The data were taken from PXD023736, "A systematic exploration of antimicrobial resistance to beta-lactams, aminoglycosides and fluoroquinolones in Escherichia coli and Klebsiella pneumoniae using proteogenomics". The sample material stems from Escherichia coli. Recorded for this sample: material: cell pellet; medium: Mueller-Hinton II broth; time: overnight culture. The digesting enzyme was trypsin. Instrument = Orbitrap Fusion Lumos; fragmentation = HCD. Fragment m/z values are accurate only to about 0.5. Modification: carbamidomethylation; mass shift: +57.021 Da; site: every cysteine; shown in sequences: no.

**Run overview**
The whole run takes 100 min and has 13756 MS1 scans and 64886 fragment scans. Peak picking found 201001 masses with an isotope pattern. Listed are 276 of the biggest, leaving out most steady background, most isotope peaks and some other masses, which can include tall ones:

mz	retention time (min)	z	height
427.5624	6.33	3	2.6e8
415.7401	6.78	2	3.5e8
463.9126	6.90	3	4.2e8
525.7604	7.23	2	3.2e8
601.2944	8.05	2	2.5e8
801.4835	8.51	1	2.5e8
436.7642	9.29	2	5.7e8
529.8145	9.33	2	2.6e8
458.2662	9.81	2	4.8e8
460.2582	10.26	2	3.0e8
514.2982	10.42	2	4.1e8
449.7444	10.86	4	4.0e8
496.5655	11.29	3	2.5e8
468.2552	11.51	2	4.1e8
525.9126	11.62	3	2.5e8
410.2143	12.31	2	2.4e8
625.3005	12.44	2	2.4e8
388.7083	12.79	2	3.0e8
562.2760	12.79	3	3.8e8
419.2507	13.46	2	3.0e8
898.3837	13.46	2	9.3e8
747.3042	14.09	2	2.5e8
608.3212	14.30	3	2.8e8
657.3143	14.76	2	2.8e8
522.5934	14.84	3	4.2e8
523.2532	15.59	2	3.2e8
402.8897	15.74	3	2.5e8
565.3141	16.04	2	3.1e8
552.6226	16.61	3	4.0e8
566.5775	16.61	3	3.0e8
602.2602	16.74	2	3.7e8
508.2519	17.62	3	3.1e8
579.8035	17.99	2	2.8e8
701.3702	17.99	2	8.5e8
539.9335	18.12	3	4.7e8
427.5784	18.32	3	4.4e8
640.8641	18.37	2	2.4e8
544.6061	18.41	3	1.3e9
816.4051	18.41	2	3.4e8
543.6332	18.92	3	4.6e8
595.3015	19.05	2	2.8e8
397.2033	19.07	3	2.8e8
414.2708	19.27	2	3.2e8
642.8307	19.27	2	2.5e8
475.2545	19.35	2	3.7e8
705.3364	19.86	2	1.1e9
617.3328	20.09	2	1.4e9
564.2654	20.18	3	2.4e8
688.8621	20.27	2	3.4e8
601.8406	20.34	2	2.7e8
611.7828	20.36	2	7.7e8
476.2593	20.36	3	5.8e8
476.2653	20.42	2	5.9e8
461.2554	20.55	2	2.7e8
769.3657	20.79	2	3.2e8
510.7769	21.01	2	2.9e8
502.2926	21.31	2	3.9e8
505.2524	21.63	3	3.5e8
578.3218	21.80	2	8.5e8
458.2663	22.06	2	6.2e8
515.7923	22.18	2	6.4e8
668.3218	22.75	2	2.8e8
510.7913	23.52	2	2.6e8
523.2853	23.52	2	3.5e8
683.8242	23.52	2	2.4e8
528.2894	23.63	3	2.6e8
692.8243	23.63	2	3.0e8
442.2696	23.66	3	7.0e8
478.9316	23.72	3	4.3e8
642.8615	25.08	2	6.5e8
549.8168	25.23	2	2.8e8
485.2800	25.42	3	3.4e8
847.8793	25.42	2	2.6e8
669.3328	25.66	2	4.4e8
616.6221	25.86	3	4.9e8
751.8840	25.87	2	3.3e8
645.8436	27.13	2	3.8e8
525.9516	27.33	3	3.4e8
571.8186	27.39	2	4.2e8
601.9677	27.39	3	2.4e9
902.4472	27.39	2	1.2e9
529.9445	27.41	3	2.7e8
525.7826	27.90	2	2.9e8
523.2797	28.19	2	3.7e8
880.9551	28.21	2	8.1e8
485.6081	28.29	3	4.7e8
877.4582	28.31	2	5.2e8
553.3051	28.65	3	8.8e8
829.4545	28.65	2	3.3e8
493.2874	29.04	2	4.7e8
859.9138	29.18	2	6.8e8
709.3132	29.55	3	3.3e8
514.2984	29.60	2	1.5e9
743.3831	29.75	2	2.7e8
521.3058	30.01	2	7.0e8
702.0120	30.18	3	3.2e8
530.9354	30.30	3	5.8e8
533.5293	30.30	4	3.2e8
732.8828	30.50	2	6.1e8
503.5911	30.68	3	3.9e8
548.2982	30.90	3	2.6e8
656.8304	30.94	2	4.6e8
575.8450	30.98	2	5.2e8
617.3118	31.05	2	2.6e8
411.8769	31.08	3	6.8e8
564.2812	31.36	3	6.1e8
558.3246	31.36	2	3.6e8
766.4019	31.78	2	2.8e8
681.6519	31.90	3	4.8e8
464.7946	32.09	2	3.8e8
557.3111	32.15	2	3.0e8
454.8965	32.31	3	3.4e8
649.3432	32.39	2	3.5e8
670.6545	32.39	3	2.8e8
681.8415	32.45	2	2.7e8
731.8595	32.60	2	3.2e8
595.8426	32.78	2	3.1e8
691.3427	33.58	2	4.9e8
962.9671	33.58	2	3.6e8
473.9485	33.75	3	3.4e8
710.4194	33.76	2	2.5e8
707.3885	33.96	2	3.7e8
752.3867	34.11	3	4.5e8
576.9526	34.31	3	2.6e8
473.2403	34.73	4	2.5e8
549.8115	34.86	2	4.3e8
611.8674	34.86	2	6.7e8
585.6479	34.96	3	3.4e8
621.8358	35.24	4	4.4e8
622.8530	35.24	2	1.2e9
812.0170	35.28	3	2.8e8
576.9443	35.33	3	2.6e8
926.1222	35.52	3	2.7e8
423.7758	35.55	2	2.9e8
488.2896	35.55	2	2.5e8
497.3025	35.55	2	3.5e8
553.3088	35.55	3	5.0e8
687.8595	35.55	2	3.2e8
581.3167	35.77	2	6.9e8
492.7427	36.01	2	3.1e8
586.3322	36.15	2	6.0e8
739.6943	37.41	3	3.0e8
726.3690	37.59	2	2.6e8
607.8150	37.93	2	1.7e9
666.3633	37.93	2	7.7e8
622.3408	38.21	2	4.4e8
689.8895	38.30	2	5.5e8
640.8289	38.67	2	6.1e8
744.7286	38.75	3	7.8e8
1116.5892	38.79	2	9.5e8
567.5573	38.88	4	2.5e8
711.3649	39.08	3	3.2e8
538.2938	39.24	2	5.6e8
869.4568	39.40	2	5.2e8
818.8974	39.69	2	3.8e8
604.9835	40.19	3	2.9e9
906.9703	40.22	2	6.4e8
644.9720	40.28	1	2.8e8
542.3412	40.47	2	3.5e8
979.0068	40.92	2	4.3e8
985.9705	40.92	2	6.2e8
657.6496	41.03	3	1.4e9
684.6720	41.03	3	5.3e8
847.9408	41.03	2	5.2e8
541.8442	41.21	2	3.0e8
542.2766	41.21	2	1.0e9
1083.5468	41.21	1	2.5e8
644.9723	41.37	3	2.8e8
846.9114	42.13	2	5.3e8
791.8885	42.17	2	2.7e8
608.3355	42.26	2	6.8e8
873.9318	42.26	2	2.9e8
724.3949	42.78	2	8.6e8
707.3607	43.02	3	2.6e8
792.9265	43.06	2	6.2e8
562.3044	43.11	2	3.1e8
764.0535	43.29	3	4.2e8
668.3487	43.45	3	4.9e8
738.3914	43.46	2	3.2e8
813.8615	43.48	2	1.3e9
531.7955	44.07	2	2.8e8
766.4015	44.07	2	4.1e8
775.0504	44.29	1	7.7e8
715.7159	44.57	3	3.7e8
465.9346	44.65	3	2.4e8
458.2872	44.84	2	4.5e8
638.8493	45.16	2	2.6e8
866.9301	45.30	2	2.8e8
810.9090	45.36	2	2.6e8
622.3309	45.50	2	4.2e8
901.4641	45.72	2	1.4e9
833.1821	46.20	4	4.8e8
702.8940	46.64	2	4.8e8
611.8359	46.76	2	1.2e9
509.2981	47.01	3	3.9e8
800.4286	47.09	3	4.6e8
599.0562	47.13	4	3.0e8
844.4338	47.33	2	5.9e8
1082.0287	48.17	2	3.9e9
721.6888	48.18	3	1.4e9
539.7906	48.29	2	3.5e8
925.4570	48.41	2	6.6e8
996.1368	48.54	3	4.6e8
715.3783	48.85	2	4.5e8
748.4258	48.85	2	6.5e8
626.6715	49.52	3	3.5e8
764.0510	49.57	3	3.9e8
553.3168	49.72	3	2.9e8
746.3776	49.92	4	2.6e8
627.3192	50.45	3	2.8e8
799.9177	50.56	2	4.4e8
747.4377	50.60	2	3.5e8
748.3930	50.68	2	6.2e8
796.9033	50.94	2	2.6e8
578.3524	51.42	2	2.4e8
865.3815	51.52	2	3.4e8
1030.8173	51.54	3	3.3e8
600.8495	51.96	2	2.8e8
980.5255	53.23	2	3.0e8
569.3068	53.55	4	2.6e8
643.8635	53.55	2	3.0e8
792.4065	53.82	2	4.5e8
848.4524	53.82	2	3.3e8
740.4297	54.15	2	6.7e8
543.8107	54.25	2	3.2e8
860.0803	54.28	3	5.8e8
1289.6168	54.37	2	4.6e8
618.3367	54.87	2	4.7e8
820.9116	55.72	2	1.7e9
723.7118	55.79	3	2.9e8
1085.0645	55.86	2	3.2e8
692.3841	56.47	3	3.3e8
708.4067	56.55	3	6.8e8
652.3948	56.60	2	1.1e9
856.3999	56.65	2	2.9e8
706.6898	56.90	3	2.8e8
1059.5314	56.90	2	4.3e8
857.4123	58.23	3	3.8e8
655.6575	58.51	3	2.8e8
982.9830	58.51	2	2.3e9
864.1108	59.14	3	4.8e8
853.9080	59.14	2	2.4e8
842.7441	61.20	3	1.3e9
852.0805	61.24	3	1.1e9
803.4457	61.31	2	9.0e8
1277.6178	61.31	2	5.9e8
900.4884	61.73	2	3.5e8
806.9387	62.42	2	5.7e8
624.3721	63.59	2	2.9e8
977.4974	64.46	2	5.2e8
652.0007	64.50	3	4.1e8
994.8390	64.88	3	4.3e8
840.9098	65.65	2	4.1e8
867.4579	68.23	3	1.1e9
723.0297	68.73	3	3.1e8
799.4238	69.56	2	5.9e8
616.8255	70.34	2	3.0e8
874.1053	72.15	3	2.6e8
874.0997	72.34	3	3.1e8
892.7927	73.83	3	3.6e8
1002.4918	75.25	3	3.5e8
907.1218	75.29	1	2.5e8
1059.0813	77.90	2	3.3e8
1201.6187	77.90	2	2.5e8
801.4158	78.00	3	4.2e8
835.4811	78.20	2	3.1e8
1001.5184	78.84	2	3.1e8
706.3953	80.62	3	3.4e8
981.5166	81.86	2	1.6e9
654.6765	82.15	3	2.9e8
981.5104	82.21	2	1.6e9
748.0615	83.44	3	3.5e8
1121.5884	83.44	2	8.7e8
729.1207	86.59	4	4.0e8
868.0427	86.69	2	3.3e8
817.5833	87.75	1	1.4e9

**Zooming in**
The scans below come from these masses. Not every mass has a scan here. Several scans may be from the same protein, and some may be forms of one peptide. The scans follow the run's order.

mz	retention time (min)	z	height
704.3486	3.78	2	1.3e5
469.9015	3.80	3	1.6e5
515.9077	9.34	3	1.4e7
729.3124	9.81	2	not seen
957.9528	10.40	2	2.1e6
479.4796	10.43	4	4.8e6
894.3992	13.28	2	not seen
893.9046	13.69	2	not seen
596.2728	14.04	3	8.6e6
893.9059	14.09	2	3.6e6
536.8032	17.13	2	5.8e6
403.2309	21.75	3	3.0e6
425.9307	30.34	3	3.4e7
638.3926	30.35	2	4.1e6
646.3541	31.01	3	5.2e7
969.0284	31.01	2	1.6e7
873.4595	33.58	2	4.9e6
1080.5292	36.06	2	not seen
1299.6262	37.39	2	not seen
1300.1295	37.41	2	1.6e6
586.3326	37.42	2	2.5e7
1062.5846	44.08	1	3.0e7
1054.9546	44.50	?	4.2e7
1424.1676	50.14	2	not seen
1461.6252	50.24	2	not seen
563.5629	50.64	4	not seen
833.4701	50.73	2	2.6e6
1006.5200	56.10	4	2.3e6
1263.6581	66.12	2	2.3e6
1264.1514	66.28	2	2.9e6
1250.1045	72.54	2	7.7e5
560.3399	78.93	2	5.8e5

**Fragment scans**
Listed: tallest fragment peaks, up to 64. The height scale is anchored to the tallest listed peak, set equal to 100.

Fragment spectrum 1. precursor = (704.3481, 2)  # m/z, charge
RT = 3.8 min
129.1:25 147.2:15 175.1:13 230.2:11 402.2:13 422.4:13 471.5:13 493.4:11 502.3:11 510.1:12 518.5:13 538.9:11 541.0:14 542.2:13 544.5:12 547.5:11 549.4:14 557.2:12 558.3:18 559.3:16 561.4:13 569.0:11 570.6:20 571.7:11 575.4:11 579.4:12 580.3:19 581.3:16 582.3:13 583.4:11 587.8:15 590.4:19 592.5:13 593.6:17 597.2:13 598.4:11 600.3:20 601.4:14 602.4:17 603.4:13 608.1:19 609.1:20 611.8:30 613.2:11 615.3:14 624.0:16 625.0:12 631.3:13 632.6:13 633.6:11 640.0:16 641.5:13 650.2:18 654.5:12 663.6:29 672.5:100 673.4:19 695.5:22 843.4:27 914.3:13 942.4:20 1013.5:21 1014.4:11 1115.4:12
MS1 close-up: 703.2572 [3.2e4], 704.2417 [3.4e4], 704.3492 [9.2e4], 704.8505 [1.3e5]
Ion assignments:
147.2	y1 +K
640.0	y11++
542.2	b4
843.4	b7 +ETA
942.4	b8 +V
1013.5	b9 +A
129.1	y1-H2O
695.5	p-H2O++
1014.4	b9 isotope
Best hit: ERQQETAVATM[+15.9949]K (99%)
Protein: Copper-exporting P-type ATPase (copA, Q8XD24)

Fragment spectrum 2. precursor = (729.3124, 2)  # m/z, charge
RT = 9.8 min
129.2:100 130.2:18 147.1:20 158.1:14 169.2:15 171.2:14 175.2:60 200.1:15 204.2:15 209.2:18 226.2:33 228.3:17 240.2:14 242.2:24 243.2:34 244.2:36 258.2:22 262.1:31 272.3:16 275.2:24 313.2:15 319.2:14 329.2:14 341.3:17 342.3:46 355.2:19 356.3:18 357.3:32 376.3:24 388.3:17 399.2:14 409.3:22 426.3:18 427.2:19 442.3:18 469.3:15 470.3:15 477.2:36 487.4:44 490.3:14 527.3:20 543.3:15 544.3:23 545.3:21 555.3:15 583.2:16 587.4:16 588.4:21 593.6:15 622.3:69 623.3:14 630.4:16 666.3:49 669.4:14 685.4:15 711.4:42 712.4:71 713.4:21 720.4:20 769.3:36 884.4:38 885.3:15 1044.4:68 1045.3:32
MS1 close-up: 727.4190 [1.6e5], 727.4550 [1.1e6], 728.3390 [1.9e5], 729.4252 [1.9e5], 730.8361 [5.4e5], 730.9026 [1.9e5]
Ion assignments:
175.2	y1 +R
262.1	y2 +S
622.3	y5 +CAE
769.3	y6 +F
884.4	y7 +D
1044.4	y8 +C
171.2	b2 +VA
158.1	y1-NH3
244.2	y2-H2O
258.2	a3
720.4	p-H2O++
623.3	y5 isotope
885.3	y7 isotope
1045.3	y8 isotope
Best hit: VADKCDFCAESR (99%)
Protein: Uncharacterized ferredoxin-like protein YdhX (ydhX, Q8X616)

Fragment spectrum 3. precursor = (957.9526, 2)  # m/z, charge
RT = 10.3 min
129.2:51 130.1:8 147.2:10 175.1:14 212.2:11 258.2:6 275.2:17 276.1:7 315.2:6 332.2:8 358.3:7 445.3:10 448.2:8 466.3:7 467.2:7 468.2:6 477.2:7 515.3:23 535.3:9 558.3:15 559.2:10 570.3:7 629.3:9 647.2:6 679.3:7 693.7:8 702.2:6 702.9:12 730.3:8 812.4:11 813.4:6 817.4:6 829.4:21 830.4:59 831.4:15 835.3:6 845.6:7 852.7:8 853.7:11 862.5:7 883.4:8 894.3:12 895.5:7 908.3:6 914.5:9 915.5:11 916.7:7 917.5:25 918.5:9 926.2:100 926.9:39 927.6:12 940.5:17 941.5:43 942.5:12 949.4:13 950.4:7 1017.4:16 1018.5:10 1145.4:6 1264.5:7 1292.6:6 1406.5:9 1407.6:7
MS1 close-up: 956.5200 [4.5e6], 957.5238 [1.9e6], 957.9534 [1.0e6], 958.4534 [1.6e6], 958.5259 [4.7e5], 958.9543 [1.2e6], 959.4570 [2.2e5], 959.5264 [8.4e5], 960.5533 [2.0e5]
Ion assignments:
147.2	y1 +K
275.2	y2 +K
914.5	y16++
448.2	b5
647.2	b7 +QA
1017.4	b10 +VRD
1145.4	b11 +Q
1292.6	b12 +F
1406.5	b13 +N
129.2	y1-H2O
258.2	y2-NH3
315.2	b4-H2O
558.3	b6-H2O
629.3	b7-H2O
1264.5	a12
1018.5	b10 isotope
1407.6	b13 isotope
Best hit: SGSTDQAVRDQFNSM[+15.9949]KK (90%)
Protein: Cytochrome bd-I ubiquinol oxidase subunit 1 (cydA, P0ABJ9)

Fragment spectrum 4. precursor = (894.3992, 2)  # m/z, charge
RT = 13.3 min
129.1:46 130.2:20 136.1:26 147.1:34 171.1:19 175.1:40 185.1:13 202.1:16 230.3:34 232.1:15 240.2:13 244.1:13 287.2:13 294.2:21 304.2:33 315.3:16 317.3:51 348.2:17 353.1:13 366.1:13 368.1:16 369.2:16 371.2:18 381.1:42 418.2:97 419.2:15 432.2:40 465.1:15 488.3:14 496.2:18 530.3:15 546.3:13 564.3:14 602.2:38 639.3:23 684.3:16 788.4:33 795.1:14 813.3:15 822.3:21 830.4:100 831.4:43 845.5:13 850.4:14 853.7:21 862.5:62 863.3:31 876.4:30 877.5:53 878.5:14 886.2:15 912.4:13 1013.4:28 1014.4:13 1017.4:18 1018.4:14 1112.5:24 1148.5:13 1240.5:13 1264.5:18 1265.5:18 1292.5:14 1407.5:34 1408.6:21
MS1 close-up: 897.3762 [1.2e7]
Against scan 3, this peptide measures about 127.11 Da lighter. The peaks in common include that scan's b10, b12 and y1.
Ion assignments:
147.1	y1 +K
294.2	y2 +M[+15.9949]
381.1	y3 +S
496.2	y4 +N[+0.9840]
886.2	y7 +DQF
822.3	y14++
232.1	b3 +SGS
1017.4	b10
1292.5	b12 +QF
1407.5	b13 +N[+0.9840]
129.1	y1-H2O
1018.4	b10 isotope
1408.6	b13 isotope
Best hit: SGSTDQAVRDQFN[+0.9840]SM[+15.9949]K (90%)
Protein: Cytochrome bd-I ubiquinol oxidase subunit 1 (cydA, P0ABJ9)

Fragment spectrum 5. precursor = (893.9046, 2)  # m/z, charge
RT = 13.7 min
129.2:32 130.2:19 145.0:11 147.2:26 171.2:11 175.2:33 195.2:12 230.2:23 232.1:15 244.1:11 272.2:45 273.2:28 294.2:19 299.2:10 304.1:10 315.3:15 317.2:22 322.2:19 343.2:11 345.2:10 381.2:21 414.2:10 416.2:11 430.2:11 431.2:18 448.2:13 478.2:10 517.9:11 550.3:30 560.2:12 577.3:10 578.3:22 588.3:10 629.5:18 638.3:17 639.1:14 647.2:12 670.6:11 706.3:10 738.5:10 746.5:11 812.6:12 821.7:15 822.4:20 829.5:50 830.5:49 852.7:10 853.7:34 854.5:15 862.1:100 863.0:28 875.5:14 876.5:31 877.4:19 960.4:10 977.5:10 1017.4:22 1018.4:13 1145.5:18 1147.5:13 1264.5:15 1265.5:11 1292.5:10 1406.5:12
Compared with scan 4, this peptide measures about 0.99 Da lighter. The peaks in common include scan 4's b3, b10, b12, y1, y2 and y3.
Ion assignments:
147.2	y1 +K
294.2	y2 +M[+15.9949]
381.2	y3 +S
145.0	b2 +SG
232.1	b3 +S
448.2	b5 +TD
647.2	b7 +QA
1017.4	b10 +VRD
1145.5	b11 +Q
1292.5	b12 +F
1406.5	b13 +N
129.2	y1-H2O
478.2	y4-NH3
430.2	b5-H2O
1264.5	a12
1018.4	b10 isotope
Best hit: SGSTDQAVRDQFNSM[+15.9949]K (99%)
Protein: Cytochrome bd-I ubiquinol oxidase subunit 1 (cydA, P0ABJ9)

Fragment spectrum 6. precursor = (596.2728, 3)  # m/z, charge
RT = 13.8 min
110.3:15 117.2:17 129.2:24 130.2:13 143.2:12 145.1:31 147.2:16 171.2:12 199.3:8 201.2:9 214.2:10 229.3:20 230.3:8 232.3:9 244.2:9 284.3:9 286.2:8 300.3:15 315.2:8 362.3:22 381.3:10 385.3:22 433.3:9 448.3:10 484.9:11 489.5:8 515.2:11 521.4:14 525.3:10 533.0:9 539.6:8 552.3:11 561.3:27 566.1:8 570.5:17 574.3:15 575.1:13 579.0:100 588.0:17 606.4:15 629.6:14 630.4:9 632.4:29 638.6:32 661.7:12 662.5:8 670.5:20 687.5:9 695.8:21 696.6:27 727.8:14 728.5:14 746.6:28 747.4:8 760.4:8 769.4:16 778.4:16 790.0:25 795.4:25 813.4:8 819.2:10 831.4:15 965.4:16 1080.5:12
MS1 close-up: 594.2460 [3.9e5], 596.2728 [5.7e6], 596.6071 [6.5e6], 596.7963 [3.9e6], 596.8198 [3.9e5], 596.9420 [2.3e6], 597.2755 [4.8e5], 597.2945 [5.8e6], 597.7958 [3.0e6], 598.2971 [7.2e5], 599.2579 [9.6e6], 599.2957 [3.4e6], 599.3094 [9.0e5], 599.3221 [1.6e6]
The same neutral mass as scan 5, at another charge and at about the same time. Shared peaks include scan 5's b2, b3, b5, y1 and y3.
Ion assignments:
147.2	y1 +K
381.3	y3 +SM[+15.9949]
521.4	y8++
606.4	y10++ +AV
670.5	y11++ +Q
727.8	y12++ +D
778.4	y13++ +T
145.1	b2 +SG
232.3	b3 +S
448.3	b5 +TD
746.6	b8 +QAV
129.2	y1-H2O
214.2	b3-H2O
315.2	b4-H2O
630.4	b7-NH3
117.2	a2
Best hit: SGSTDQAVRDQFNSM[+15.9949]K (99%)
Protein: Cytochrome bd-I ubiquinol oxidase subunit 1 (cydA, P0ABJ9)

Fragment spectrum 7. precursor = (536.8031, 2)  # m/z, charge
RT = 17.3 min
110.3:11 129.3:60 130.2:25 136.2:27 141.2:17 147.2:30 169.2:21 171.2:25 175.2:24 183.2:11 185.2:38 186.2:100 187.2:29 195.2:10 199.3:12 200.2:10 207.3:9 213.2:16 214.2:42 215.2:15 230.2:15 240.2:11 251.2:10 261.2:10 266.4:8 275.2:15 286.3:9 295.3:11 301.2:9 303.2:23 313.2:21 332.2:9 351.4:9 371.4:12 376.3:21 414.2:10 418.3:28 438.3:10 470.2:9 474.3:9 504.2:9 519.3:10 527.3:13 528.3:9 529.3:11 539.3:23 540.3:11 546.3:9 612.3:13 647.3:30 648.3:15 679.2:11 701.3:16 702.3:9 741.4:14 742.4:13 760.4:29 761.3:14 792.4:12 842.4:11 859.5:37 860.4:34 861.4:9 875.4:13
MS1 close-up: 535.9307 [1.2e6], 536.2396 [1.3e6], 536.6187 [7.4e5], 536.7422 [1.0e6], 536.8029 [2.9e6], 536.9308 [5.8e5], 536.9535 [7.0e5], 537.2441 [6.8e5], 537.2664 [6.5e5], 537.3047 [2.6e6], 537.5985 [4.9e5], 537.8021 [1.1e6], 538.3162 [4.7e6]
Ion assignments:
147.2	y1 +K
261.2	y3 +GG
332.2	y4 +A
474.3	y6 +AA
213.2	b2 +VI
741.4	b8
129.3	y1-H2O
186.2	y2-H2O
195.2	b2-H2O
185.2	a2
Best hit: VISEAVAAAGGK (65%) or other (35%)
Protein: Xanthine dehydrogenase FAD-binding subunit (xdhB, Q8X6C5), if the peptide is right

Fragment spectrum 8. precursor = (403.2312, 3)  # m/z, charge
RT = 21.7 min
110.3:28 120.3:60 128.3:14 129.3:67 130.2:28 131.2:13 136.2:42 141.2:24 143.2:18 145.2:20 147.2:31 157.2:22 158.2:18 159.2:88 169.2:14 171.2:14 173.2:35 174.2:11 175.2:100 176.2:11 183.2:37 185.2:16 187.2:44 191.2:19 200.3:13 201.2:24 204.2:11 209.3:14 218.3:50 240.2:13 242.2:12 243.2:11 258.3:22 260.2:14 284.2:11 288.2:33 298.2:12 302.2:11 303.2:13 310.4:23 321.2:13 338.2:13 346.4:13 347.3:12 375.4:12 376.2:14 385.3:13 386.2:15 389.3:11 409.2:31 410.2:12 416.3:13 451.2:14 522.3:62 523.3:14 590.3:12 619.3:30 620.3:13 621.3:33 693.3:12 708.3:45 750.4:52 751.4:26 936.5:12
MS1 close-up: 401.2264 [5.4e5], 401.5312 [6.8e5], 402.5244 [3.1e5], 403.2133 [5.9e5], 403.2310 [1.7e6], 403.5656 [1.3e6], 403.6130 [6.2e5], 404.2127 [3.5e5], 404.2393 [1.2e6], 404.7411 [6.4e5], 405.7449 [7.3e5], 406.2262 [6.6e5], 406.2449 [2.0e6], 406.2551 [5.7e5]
Ion assignments:
175.2	y1 +R
303.2	y2 +K
416.3	y3 +I
693.3	y5 +SW[+3.9949]
750.4	y6 +G
376.2	y6++
284.2	y7+++ +V
936.5	y8 +S
201.2	b2 +VT
258.3	b6++
157.2	y1-H2O
183.2	b2-H2O
173.2	a2
751.4	y6 isotope
Best hit: VTASVGSW[+3.9949]IKR (85%) or other (15%)
Protein: Cell division protein FtsA (ftsA, P0ABH2)

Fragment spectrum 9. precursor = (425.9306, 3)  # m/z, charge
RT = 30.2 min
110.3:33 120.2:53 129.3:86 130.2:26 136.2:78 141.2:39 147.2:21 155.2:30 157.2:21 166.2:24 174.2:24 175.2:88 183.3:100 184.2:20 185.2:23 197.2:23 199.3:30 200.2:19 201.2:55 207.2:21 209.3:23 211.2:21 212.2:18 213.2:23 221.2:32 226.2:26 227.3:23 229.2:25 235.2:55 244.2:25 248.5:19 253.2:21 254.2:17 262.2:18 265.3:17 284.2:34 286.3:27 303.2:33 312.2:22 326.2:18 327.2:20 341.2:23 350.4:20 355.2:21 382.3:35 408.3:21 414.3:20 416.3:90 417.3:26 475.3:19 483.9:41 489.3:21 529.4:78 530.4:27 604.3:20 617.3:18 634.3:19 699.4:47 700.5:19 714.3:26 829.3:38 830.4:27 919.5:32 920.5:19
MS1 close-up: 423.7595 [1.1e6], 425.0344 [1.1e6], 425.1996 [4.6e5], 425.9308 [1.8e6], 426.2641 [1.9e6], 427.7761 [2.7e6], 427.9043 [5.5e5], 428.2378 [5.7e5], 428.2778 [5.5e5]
Ion assignments:
175.2	y1 +R
303.2	y2 +K
416.3	y3 +L
529.4	y4 +L
265.3	y4++
699.4	y6 +GL
350.4	y6++
919.5	y8 +GY
244.2	b2 +KD
414.3	b4 +LG
634.3	b6 +YG
136.2	imm(Y)
417.3	y3 isotope
530.4	y4 isotope
700.5	y6 isotope
920.5	y8 isotope
Best hit: KDLGYGLLLKR (99%)
Protein: Cytochrome bd-I ubiquinol oxidase subunit 1 (cydA, P0ABJ9)

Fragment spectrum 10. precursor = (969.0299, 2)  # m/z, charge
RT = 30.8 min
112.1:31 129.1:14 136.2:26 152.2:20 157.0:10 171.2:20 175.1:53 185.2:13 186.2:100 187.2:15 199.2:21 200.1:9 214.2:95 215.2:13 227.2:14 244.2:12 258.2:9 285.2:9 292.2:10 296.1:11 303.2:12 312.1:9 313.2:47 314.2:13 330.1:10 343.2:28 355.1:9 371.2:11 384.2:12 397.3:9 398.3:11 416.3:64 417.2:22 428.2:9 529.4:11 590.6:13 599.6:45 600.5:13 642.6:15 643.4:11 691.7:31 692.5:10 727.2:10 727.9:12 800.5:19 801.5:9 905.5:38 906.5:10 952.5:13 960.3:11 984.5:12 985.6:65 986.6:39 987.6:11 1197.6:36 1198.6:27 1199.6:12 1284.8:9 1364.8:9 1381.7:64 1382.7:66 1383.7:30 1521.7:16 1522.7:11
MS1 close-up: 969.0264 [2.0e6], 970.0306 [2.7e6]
Ion assignments:
175.1	y1 +R
303.2	y2 +K
416.3	y3 +I
529.4	y4 +L
800.5	y7 +GTL
985.6	y9 +GQ
1197.6	y11 +PD
599.6	y11++
1284.8	y12 +S
1381.7	y13 +P
691.7	y13++
214.2	b2 +NV
313.2	b3 +V
384.2	b4 +A
952.5	b10
1521.7	b16
157.0	y1-H2O
398.3	y3-H2O
296.1	b3-NH3
186.2	a2
285.2	a3 or y2-H2O
960.3	p-H2O++
417.2	y3 isotope
801.5	y7 isotope
986.6	y9 isotope
1198.6	y11 isotope
1382.7	y13 isotope
1522.7	b16 isotope
Best hit: NVVAGDPSPDGQGTLLIKR (99%)
Protein: Proline--tRNA ligase (proS, Q8X8W2)

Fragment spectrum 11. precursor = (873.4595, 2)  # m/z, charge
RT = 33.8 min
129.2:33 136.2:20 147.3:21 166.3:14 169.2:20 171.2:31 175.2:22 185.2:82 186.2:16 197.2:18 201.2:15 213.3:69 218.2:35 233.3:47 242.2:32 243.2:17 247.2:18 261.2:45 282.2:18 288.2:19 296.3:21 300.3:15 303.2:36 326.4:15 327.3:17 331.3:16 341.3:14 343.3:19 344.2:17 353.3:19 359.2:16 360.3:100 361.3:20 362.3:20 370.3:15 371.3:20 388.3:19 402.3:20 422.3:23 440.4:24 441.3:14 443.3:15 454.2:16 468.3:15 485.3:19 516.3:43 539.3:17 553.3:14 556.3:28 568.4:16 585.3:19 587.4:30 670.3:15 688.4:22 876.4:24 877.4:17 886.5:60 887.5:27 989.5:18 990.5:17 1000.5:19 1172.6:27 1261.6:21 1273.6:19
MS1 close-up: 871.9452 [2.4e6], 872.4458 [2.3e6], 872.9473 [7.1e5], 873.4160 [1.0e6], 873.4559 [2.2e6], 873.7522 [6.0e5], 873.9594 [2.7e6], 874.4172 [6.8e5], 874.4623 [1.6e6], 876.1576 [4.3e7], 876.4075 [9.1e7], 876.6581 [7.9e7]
Ion assignments:
147.3	y1 +K
218.2	y2 +A
331.3	y3 +I
402.3	y4 +A
516.3	y5 +N
587.4	y6 +A
688.4	y7 +T
886.5	y9 +PT
1000.5	y10 +N
1172.6	y12 +GD
1273.6	y13 +T
213.3	b2 +LV
360.3	b3 +M[+15.9949]
556.3	b5-H2O
185.2	a2
361.3	b3 isotope
887.5	y9 isotope
Best hit: LVM[+15.9949]LTGDNPTTANAIAK (99%)
Protein: Copper-exporting P-type ATPase (copA, Q8XD24)

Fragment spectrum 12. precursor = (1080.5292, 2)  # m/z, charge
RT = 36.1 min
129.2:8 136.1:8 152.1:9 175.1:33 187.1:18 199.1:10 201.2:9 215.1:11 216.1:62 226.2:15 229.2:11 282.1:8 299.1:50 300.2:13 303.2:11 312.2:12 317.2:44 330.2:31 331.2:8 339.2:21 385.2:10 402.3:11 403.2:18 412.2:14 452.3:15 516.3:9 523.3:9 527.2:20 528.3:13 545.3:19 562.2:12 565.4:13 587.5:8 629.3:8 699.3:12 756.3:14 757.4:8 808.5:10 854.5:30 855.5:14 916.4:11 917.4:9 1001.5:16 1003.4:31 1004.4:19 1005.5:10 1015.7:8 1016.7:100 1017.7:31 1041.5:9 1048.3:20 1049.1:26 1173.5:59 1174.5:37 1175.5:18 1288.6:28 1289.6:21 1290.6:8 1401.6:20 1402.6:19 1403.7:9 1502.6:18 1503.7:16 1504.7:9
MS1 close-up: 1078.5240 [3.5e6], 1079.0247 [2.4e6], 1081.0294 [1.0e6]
Ion assignments:
175.1	y1 +R
303.2	y2 +K
402.3	y3 +V
562.2	y4 +C
699.3	y5 +H
756.3	y6 +G
916.4	y7 +C
1003.4	y8 +S
1173.5	y10 +GL
587.5	y10++
1288.6	y11 +D
1401.6	y12 +L
1502.6	y13 +T
808.5	y14++ +L
216.1	b2 +SQ
317.2	b3 +T
385.2	y3-NH3
199.1	b2-NH3
299.1	b3-H2O
412.2	b4-H2O
527.2	b5-H2O
854.5	b8-H2O
545.3	b5 or y4-NH3
757.4	y6 isotope
1004.4	y8 isotope
1174.5	y10 isotope
1289.6	y11 isotope
1402.6	y12 isotope
1503.7	y13 isotope
Best hit: SQTIDLTLDGLSCGHCVKR (99%)
Protein: Copper-exporting P-type ATPase (copA, Q8XD24)

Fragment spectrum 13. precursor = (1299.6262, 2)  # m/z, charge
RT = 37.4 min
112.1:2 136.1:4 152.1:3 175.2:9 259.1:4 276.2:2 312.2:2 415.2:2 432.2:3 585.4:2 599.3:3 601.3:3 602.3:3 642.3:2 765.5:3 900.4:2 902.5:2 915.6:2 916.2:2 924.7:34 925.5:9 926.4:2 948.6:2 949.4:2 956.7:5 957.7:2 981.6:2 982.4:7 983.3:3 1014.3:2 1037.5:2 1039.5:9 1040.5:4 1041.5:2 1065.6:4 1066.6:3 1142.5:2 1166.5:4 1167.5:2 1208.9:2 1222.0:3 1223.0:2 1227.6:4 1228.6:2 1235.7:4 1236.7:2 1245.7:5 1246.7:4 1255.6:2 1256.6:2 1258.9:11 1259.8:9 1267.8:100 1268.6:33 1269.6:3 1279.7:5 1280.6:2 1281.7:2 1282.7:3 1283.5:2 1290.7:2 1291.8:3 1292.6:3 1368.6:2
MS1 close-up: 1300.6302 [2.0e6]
Ion assignments:
175.2	y1 +R
276.2	y2 +T
432.2	y4 +GV
765.5	y7 +YGI
982.4	y9 +GC
900.4	b9
1014.3	b10 +N
1142.5	b11 +Q
1255.6	b12 +I
1368.6	b13 +L
259.1	y2-NH3
1227.6	a12
1290.7	p-H2O++
136.1	imm(Y)
983.3	y9 isotope
Best hit: ASVQGEDGRNQILTM[+15.9949]GCYGIGVTR (90%)
Protein: Proline--tRNA ligase (proS, Q8X8W2)

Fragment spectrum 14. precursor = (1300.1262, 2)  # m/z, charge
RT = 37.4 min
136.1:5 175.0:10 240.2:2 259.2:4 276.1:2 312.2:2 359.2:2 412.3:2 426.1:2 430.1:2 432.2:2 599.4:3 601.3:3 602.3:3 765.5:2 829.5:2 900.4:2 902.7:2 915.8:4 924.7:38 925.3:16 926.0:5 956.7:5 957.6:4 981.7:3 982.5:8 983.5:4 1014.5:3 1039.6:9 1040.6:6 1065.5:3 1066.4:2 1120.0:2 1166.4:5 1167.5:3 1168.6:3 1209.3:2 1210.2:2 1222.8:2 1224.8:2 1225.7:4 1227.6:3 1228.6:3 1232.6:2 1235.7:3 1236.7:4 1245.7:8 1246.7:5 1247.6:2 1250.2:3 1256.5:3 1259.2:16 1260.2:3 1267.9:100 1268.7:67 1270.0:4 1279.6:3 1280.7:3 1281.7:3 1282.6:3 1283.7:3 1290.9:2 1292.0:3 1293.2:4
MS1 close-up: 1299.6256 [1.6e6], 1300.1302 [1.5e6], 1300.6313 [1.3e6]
Ion assignments:
175.0	y1 +R
276.1	y2 +T
432.2	y4 +GV
602.3	y6 +GI
765.5	y7 +Y
925.3	y8 +C
982.5	y9 +G
900.4	b9
1014.5	b10 +N
259.2	y2-NH3
240.2	b3-H2O
426.1	b5-NH3
1227.6	a12
136.1	imm(Y)
983.5	y9 isotope
Best hit: ASVQGEDGRNQILTM[+15.9949]GCYGIGVTR selected as M+1 (80%) or ASVQGEDGRN[+0.9840]QILTM[+15.9949]GCYGIGVTR (10%) or other (10%)
Protein: Proline--tRNA ligase (proS, Q8X8W2)

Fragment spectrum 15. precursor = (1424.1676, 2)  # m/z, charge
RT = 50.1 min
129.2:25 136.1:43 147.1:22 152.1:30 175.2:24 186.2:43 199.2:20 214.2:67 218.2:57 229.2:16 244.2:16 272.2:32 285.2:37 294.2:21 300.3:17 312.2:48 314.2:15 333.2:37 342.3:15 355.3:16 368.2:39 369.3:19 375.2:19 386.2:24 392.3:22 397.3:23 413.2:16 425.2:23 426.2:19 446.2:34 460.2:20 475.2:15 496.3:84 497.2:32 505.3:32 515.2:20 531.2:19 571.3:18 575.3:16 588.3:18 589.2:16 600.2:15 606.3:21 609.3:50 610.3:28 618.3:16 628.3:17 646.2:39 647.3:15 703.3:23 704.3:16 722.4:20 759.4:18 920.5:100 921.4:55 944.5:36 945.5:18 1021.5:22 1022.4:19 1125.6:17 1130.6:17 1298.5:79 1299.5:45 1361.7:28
Ion assignments:
147.1	y1 +K
218.2	y2 +A
333.2	y3 +D
496.3	y4 +Y
609.3	y5 +I
722.4	y6 +L
920.5	y8 +PT
1021.5	y9 +T
214.2	b2 +NV
285.2	b3 +A
386.2	b4 +T
606.3	b6 +YG
129.2	y1-H2O
368.2	b4-H2O
531.2	b5-H2O
588.3	b6-H2O
646.2	b7-NH3
759.4	b8-H2O
186.2	a2
136.1	imm(Y)
497.2	y4 isotope
647.3	b7-NH3 isotope
921.4	y8 isotope
Best hit: NVATYGGNICN[+0.9840]GATSADSATPTLIYDAK selected as M+1 (75%) or NVATYGGNICNGATSADSATPTLIYDAK selected as M+2 (10%) or NVATYGGN[+0.9840]ICNGATSADSATPTLIYDAK selected as M+1 (5%)
Protein: Xanthine dehydrogenase FAD-binding subunit (xdhB, Q8X6C5)

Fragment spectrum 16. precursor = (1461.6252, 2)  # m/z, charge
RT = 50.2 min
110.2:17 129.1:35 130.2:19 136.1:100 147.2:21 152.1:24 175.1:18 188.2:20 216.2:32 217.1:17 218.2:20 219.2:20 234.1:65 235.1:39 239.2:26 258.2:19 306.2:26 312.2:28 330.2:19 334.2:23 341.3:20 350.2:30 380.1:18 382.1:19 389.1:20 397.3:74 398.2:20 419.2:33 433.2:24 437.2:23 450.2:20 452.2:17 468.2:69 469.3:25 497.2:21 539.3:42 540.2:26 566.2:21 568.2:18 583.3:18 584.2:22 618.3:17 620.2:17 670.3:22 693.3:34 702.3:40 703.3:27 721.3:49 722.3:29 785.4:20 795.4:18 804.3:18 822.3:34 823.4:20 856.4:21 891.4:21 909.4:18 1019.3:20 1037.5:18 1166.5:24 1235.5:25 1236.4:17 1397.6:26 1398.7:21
Ion assignments:
147.2	y1 +K
234.1	y2 +S
397.3	y3 +Y
468.2	y4 +A
539.3	y5 +A
702.3	y6 +Y
350.2	b3 +DAY
437.2	b4 +S
584.2	b5 +F
721.3	b6 +H
822.3	b7 +T
909.4	b8 +S
1037.5	b9 +Q
1166.5	b10 +E
129.1	y1-H2O
380.1	y3-NH3
450.2	y4-H2O
419.2	b4-H2O
566.2	b5-H2O
804.3	b7-H2O
891.4	b8-H2O
1019.3	b9-H2O
1235.5	b11-H2O
693.3	a6
110.2	imm(H)
136.1	imm(Y)
398.2	y3 isotope
469.3	y4 isotope
722.3	b6 isotope
823.4	b7 isotope
Best hit: DAYSFHTSQESLQETYDAM[+15.9949]YAAYSK (99%)
Protein: Proline--tRNA ligase (proS, Q8X8W2)

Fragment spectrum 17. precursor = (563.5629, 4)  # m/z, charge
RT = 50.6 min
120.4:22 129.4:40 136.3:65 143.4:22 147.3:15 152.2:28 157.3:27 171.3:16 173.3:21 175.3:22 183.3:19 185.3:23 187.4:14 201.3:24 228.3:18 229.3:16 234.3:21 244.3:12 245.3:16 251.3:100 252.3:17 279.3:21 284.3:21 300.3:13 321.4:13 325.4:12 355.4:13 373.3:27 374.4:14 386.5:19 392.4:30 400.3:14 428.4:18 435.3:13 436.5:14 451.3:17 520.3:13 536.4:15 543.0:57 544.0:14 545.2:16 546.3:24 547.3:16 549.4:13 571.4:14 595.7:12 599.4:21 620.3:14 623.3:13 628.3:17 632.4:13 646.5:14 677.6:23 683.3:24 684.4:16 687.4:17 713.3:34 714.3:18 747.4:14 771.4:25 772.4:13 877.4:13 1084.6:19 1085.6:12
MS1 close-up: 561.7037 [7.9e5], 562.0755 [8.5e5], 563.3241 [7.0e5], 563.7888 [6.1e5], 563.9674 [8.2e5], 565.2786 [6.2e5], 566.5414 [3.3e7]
Ion assignments:
175.3	y1 +R
1084.6	y10
543.0	y10++
400.3	y11+++ +L
677.6	y13++ +GV
713.3	y14++ +A
201.3	b2 +EA
157.3	y1-H2O
183.3	b2-H2O
173.3	a2
599.4	y11++ or y5-NH3
1085.6	y10 isotope
Best hit: EAGIDEVIAGVLPDGKAEAIKR (99%)
Protein: Copper-exporting P-type ATPase (copA, Q8XD24)

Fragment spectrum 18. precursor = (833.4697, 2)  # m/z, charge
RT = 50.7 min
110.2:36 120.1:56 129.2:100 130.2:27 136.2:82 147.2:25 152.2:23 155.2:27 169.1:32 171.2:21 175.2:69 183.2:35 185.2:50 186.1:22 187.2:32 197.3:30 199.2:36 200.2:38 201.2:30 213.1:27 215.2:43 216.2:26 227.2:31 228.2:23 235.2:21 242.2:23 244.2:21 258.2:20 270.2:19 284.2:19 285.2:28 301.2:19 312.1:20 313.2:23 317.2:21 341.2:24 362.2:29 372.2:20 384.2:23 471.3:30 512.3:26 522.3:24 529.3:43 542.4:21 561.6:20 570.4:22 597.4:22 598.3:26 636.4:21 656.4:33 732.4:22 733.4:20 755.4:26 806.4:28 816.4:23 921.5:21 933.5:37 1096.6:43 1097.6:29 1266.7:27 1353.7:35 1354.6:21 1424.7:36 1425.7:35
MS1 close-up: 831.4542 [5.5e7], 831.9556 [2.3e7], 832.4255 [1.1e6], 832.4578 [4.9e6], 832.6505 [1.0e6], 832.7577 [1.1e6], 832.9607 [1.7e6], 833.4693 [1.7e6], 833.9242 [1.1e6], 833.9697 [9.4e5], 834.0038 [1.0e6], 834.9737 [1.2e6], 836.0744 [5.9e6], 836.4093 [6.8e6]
Ion assignments:
175.2	y1 +R
529.3	y5
933.5	y8 +TW[+3.9949]L
1096.6	y9 +Y
1266.7	y11 +GL
1353.7	y12 +S
1424.7	y13 +A
242.2	b2 +KL
313.2	b3 +A
570.4	b6 +SGL
733.4	b7 +Y
512.3	y5-NH3
816.4	b8-H2O
285.2	a3
372.2	a4
542.4	a6
806.4	a8
136.2	imm(Y)
1097.6	y9 isotope
1354.6	y12 isotope
1425.7	y13 isotope
Best hit: KLASGLYTW[+3.9949]LPTGVR (80%) or other (20%)
Protein: Proline--tRNA ligase (proS, Q8X8W2), if the peptide is right

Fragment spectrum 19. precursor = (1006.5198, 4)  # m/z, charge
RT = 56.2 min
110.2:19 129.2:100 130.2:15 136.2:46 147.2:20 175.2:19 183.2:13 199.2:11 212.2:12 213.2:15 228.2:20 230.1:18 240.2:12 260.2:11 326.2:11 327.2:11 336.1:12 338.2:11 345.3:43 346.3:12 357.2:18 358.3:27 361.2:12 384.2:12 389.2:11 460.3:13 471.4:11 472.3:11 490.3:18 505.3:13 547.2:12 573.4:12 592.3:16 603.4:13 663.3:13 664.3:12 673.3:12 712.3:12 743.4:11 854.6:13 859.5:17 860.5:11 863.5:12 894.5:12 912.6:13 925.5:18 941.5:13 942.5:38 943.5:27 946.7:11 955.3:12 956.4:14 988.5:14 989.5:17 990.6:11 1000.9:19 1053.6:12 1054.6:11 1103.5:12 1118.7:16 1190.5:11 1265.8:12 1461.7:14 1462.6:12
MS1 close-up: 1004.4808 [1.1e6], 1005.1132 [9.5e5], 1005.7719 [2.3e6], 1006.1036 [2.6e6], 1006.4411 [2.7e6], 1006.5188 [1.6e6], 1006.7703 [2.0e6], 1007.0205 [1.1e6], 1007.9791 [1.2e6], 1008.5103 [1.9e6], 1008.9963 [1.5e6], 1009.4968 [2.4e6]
Ion assignments:
147.2	y1 +K
260.2	y2 +I
361.2	y3 +T
490.3	y4 +E
603.4	y5 +I
1461.7	y14
228.2	b2 +VK
357.2	b3 +E
592.3	b10++
863.5	b15++
956.4	b17++ +VS
129.2	y1-H2O
110.2	imm(H)
1462.6	y14 isotope
Best hit: VKESLEQ[+0.9840]RPDVEQADVSITEAHVTGTASAEQLIETIK (50%) or VKESLEQRPDVEQADVSITEAHVTGTASAEQLIETIK selected as M+1 (20%) or VKESLEQRPDVEQ[+0.9840]ADVSITEAHVTGTASAEQLIETIK (10%) or other (20%)
Protein: Copper-exporting P-type ATPase (copA, Q8XD24), if the peptide is right

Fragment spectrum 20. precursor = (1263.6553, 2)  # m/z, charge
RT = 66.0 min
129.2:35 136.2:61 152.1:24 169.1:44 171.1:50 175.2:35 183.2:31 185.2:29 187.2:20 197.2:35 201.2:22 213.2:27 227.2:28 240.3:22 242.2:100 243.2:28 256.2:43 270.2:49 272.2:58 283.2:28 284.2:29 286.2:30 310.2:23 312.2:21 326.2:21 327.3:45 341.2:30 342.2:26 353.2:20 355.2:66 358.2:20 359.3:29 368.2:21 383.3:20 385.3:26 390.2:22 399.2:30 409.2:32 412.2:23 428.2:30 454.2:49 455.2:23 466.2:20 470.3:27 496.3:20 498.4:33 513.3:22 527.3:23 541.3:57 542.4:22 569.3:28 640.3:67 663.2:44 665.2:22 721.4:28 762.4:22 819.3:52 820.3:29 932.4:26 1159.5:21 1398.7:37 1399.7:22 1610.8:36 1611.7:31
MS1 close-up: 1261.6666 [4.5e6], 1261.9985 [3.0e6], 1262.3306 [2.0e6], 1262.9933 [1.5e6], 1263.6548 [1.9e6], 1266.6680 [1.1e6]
Ion assignments:
175.2	y1 +R
359.3	y3 +PS
663.2	y6 +GSC
762.4	y7 +V
819.3	y8 +G
932.4	y9 +I
1159.5	y11 +NI
171.1	b2 +VA
242.2	b3 +A
355.2	b4 +L
454.2	b5 +V
640.3	b7 +GE
341.2	y3-H2O
721.4	b8-H2O
820.3	y8 isotope
Best hit: VAALVGEVLPDGM[+15.9949]VNIIGVGSCPSR (99%)
Protein: Cell division protein FtsA (ftsA, P0ABH2)

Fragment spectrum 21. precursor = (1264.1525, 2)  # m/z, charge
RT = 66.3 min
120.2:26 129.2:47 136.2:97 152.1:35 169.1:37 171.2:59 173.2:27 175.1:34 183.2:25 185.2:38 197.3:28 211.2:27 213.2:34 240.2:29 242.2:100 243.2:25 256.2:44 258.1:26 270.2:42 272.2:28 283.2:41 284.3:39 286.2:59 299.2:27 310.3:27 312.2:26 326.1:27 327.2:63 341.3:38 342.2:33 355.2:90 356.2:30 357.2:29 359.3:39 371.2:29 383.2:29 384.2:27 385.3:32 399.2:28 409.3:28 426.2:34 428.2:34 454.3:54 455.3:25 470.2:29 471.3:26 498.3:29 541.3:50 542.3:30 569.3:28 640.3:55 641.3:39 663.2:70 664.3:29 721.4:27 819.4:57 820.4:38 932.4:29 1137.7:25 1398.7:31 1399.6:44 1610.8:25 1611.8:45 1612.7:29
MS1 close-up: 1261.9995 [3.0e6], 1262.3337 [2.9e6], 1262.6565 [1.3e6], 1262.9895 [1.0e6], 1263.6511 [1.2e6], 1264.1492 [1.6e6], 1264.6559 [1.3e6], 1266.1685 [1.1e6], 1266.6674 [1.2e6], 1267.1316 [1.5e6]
Ion assignments:
175.1	y1 +R
359.3	y3 +PS
663.2	y6 +GSC
819.4	y8 +GV
932.4	y9 +I
242.2	b3 +VAA
355.2	b4 +L
454.3	b5 +V
640.3	b7 +GE
721.4	b8-H2O
327.2	a4
426.2	a5
356.2	b4 isotope
664.3	y6 isotope
820.4	y8 isotope
Best hit: VAALVGEVLPDGM[+15.9949]VNIIGVGSCPSR selected as M+1 (50%) or VAALVGEVLPDGM[+15.9949]VN[+0.9840]IIGVGSCPSR (40%)
Protein: Cell division protein FtsA (ftsA, P0ABH2)

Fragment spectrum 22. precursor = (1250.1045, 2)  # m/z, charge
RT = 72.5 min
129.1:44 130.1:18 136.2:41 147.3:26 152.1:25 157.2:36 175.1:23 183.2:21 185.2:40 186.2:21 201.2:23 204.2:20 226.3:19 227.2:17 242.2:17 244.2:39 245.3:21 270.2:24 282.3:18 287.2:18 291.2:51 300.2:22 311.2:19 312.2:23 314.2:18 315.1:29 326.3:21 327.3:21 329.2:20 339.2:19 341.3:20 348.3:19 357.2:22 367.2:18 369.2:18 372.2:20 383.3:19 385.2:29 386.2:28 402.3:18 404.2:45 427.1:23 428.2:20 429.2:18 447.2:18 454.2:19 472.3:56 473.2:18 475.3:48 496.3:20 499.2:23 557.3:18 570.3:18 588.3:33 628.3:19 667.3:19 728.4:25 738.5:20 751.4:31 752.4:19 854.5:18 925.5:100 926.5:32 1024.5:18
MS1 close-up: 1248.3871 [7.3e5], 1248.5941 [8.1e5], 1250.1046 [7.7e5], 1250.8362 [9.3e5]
Ion assignments:
147.3	y1 +K
204.2	y2 +G
291.2	y3 +S
404.2	y4 +L
475.3	y5 +A
588.3	y6 +L
751.4	y7 +Y
1024.5	y10 +SSV
185.2	b2 +AI
300.2	b3 +D
428.2	b4 +Q
499.2	b5 +A
628.3	b6 +E
129.1	y1-H2O
570.3	y6-H2O
157.2	a2
136.2	imm(Y)
752.4	y7 isotope
Best hit: AIDQAELM[+15.9949]ADCQISSVYLALSGK (99%)
Protein: Cell division protein FtsA (ftsA, P0ABH2)

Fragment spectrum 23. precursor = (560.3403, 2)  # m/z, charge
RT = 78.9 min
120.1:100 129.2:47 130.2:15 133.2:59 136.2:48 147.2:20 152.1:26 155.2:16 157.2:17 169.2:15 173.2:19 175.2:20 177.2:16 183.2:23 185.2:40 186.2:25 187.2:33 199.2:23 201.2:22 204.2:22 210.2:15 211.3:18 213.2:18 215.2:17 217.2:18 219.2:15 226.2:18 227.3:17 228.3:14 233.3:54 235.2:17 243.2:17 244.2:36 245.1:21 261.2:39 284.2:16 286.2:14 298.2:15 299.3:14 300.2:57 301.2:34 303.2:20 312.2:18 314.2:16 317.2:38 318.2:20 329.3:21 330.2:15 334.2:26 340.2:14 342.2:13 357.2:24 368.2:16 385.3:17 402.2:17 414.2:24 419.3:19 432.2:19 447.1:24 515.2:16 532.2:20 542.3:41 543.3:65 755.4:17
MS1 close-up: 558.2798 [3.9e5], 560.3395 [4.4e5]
Compared with scan 9, the neutral mass is about 156.10 Da lighter. Shared peaks include that scan's b2 and b4. Shifted by that mass: that scan's y2 to 147.2 (y1 here), y6 to 543.3 (y5 here).
Ion assignments:
147.2	y1 +K
543.3	y5
244.2	b2 +KD
357.2	b3 +L
414.2	b4 +G
129.2	y1-H2O
243.2	y2-NH3
226.2	b2-H2O
340.2	b3-NH3
329.3	a3
136.2	imm(Y)
Best hit: KDLGYGLLLK (55%) or other (45%)
Protein: Cytochrome bd-I ubiquinol oxidase subunit 1 (cydA, P0ABJ9), if the peptide is right

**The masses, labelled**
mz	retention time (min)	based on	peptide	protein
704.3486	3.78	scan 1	ERQQETAVATM[+15.9949]K	copA
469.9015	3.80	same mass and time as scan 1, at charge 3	ERQQETAVATM[+15.9949]K	copA
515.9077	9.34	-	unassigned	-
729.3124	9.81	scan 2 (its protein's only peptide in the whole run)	VADKCDFCAESR	ydhX (rests on one peptide)
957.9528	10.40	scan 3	SGSTDQAVRDQFNSM[+15.9949]KK	cydA
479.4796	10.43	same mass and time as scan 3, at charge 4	SGSTDQAVRDQFNSM[+15.9949]KK	cydA
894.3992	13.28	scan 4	SGSTDQAVRDQFN[+0.9840]SM[+15.9949]K	cydA
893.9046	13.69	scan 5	SGSTDQAVRDQFNSM[+15.9949]K	cydA
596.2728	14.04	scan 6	SGSTDQAVRDQFNSM[+15.9949]K	cydA
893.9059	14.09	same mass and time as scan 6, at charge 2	SGSTDQAVRDQFNSM[+15.9949]K	cydA
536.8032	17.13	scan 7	VISEAVAAAGGK (uncertain)	xdhB, if the peptide is right
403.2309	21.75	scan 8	VTASVGSW[+3.9949]IKR	ftsA
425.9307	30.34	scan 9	KDLGYGLLLKR	cydA
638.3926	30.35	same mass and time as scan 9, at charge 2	KDLGYGLLLKR	cydA
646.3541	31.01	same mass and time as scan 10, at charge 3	NVVAGDPSPDGQGTLLIKR	proS
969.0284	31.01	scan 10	NVVAGDPSPDGQGTLLIKR	proS
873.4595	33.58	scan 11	LVM[+15.9949]LTGDNPTTANAIAK	copA
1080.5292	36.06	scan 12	SQTIDLTLDGLSCGHCVKR	copA
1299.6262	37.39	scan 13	ASVQGEDGRNQILTM[+15.9949]GCYGIGVTR	proS
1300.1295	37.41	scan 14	ASVQGEDGRNQILTM[+15.9949]GCYGIGVTR selected as M+1 (uncertain)	proS
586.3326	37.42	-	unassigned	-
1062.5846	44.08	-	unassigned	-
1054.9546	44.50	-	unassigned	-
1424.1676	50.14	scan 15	NVATYGGNICN[+0.9840]GATSADSATPTLIYDAK selected as M+1 (uncertain)	xdhB
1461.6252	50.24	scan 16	DAYSFHTSQESLQETYDAM[+15.9949]YAAYSK	proS
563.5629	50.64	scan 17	EAGIDEVIAGVLPDGKAEAIKR	copA
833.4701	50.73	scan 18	KLASGLYTW[+3.9949]LPTGVR (uncertain)	proS, if the peptide is right
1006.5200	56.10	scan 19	VKESLEQ[+0.9840]RPDVEQADVSITEAHVTGTASAEQLIETIK (only a guess)	copA, if the peptide is right
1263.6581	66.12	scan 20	VAALVGEVLPDGM[+15.9949]VNIIGVGSCPSR	ftsA
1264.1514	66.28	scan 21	VAALVGEVLPDGM[+15.9949]VNIIGVGSCPSR selected as M+1 (uncertain)	ftsA
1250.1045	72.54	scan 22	AIDQAELM[+15.9949]ADCQISSVYLALSGK	ftsA
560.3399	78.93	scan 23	KDLGYGLLLK (uncertain)	cydA, if the peptide is right

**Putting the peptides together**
- Scans 1, 11, 12 and 17: 4 peptides of Copper-exporting P-type ATPase (copA, Q8XD24). These scans cover residues 2-20, 172-183 and 669-707 of its 834 residues. Scan 19 may belong here too.
- Scans 3, 4, 5, 6 and 9: 3 peptides of Cytochrome bd-I ubiquinol oxidase subunit 1 (cydA, P0ABJ9). These scans cover residues 333-359 of its 522 residues. Scan 23 may belong here too.
- Scans 8, 20, 21 and 22: 3 peptides of Cell division protein FtsA (ftsA, P0ABH2). These scans cover residues 20-44, 64-86 and 401-411 of its 420 residues.
- Scans 10, 13, 14 and 16: 3 peptides of Proline--tRNA ligase (proS, Q8X8W2). These scans cover residues 159-183, 389-407 and 427-450 of its 572 residues. Scan 18 may belong here too.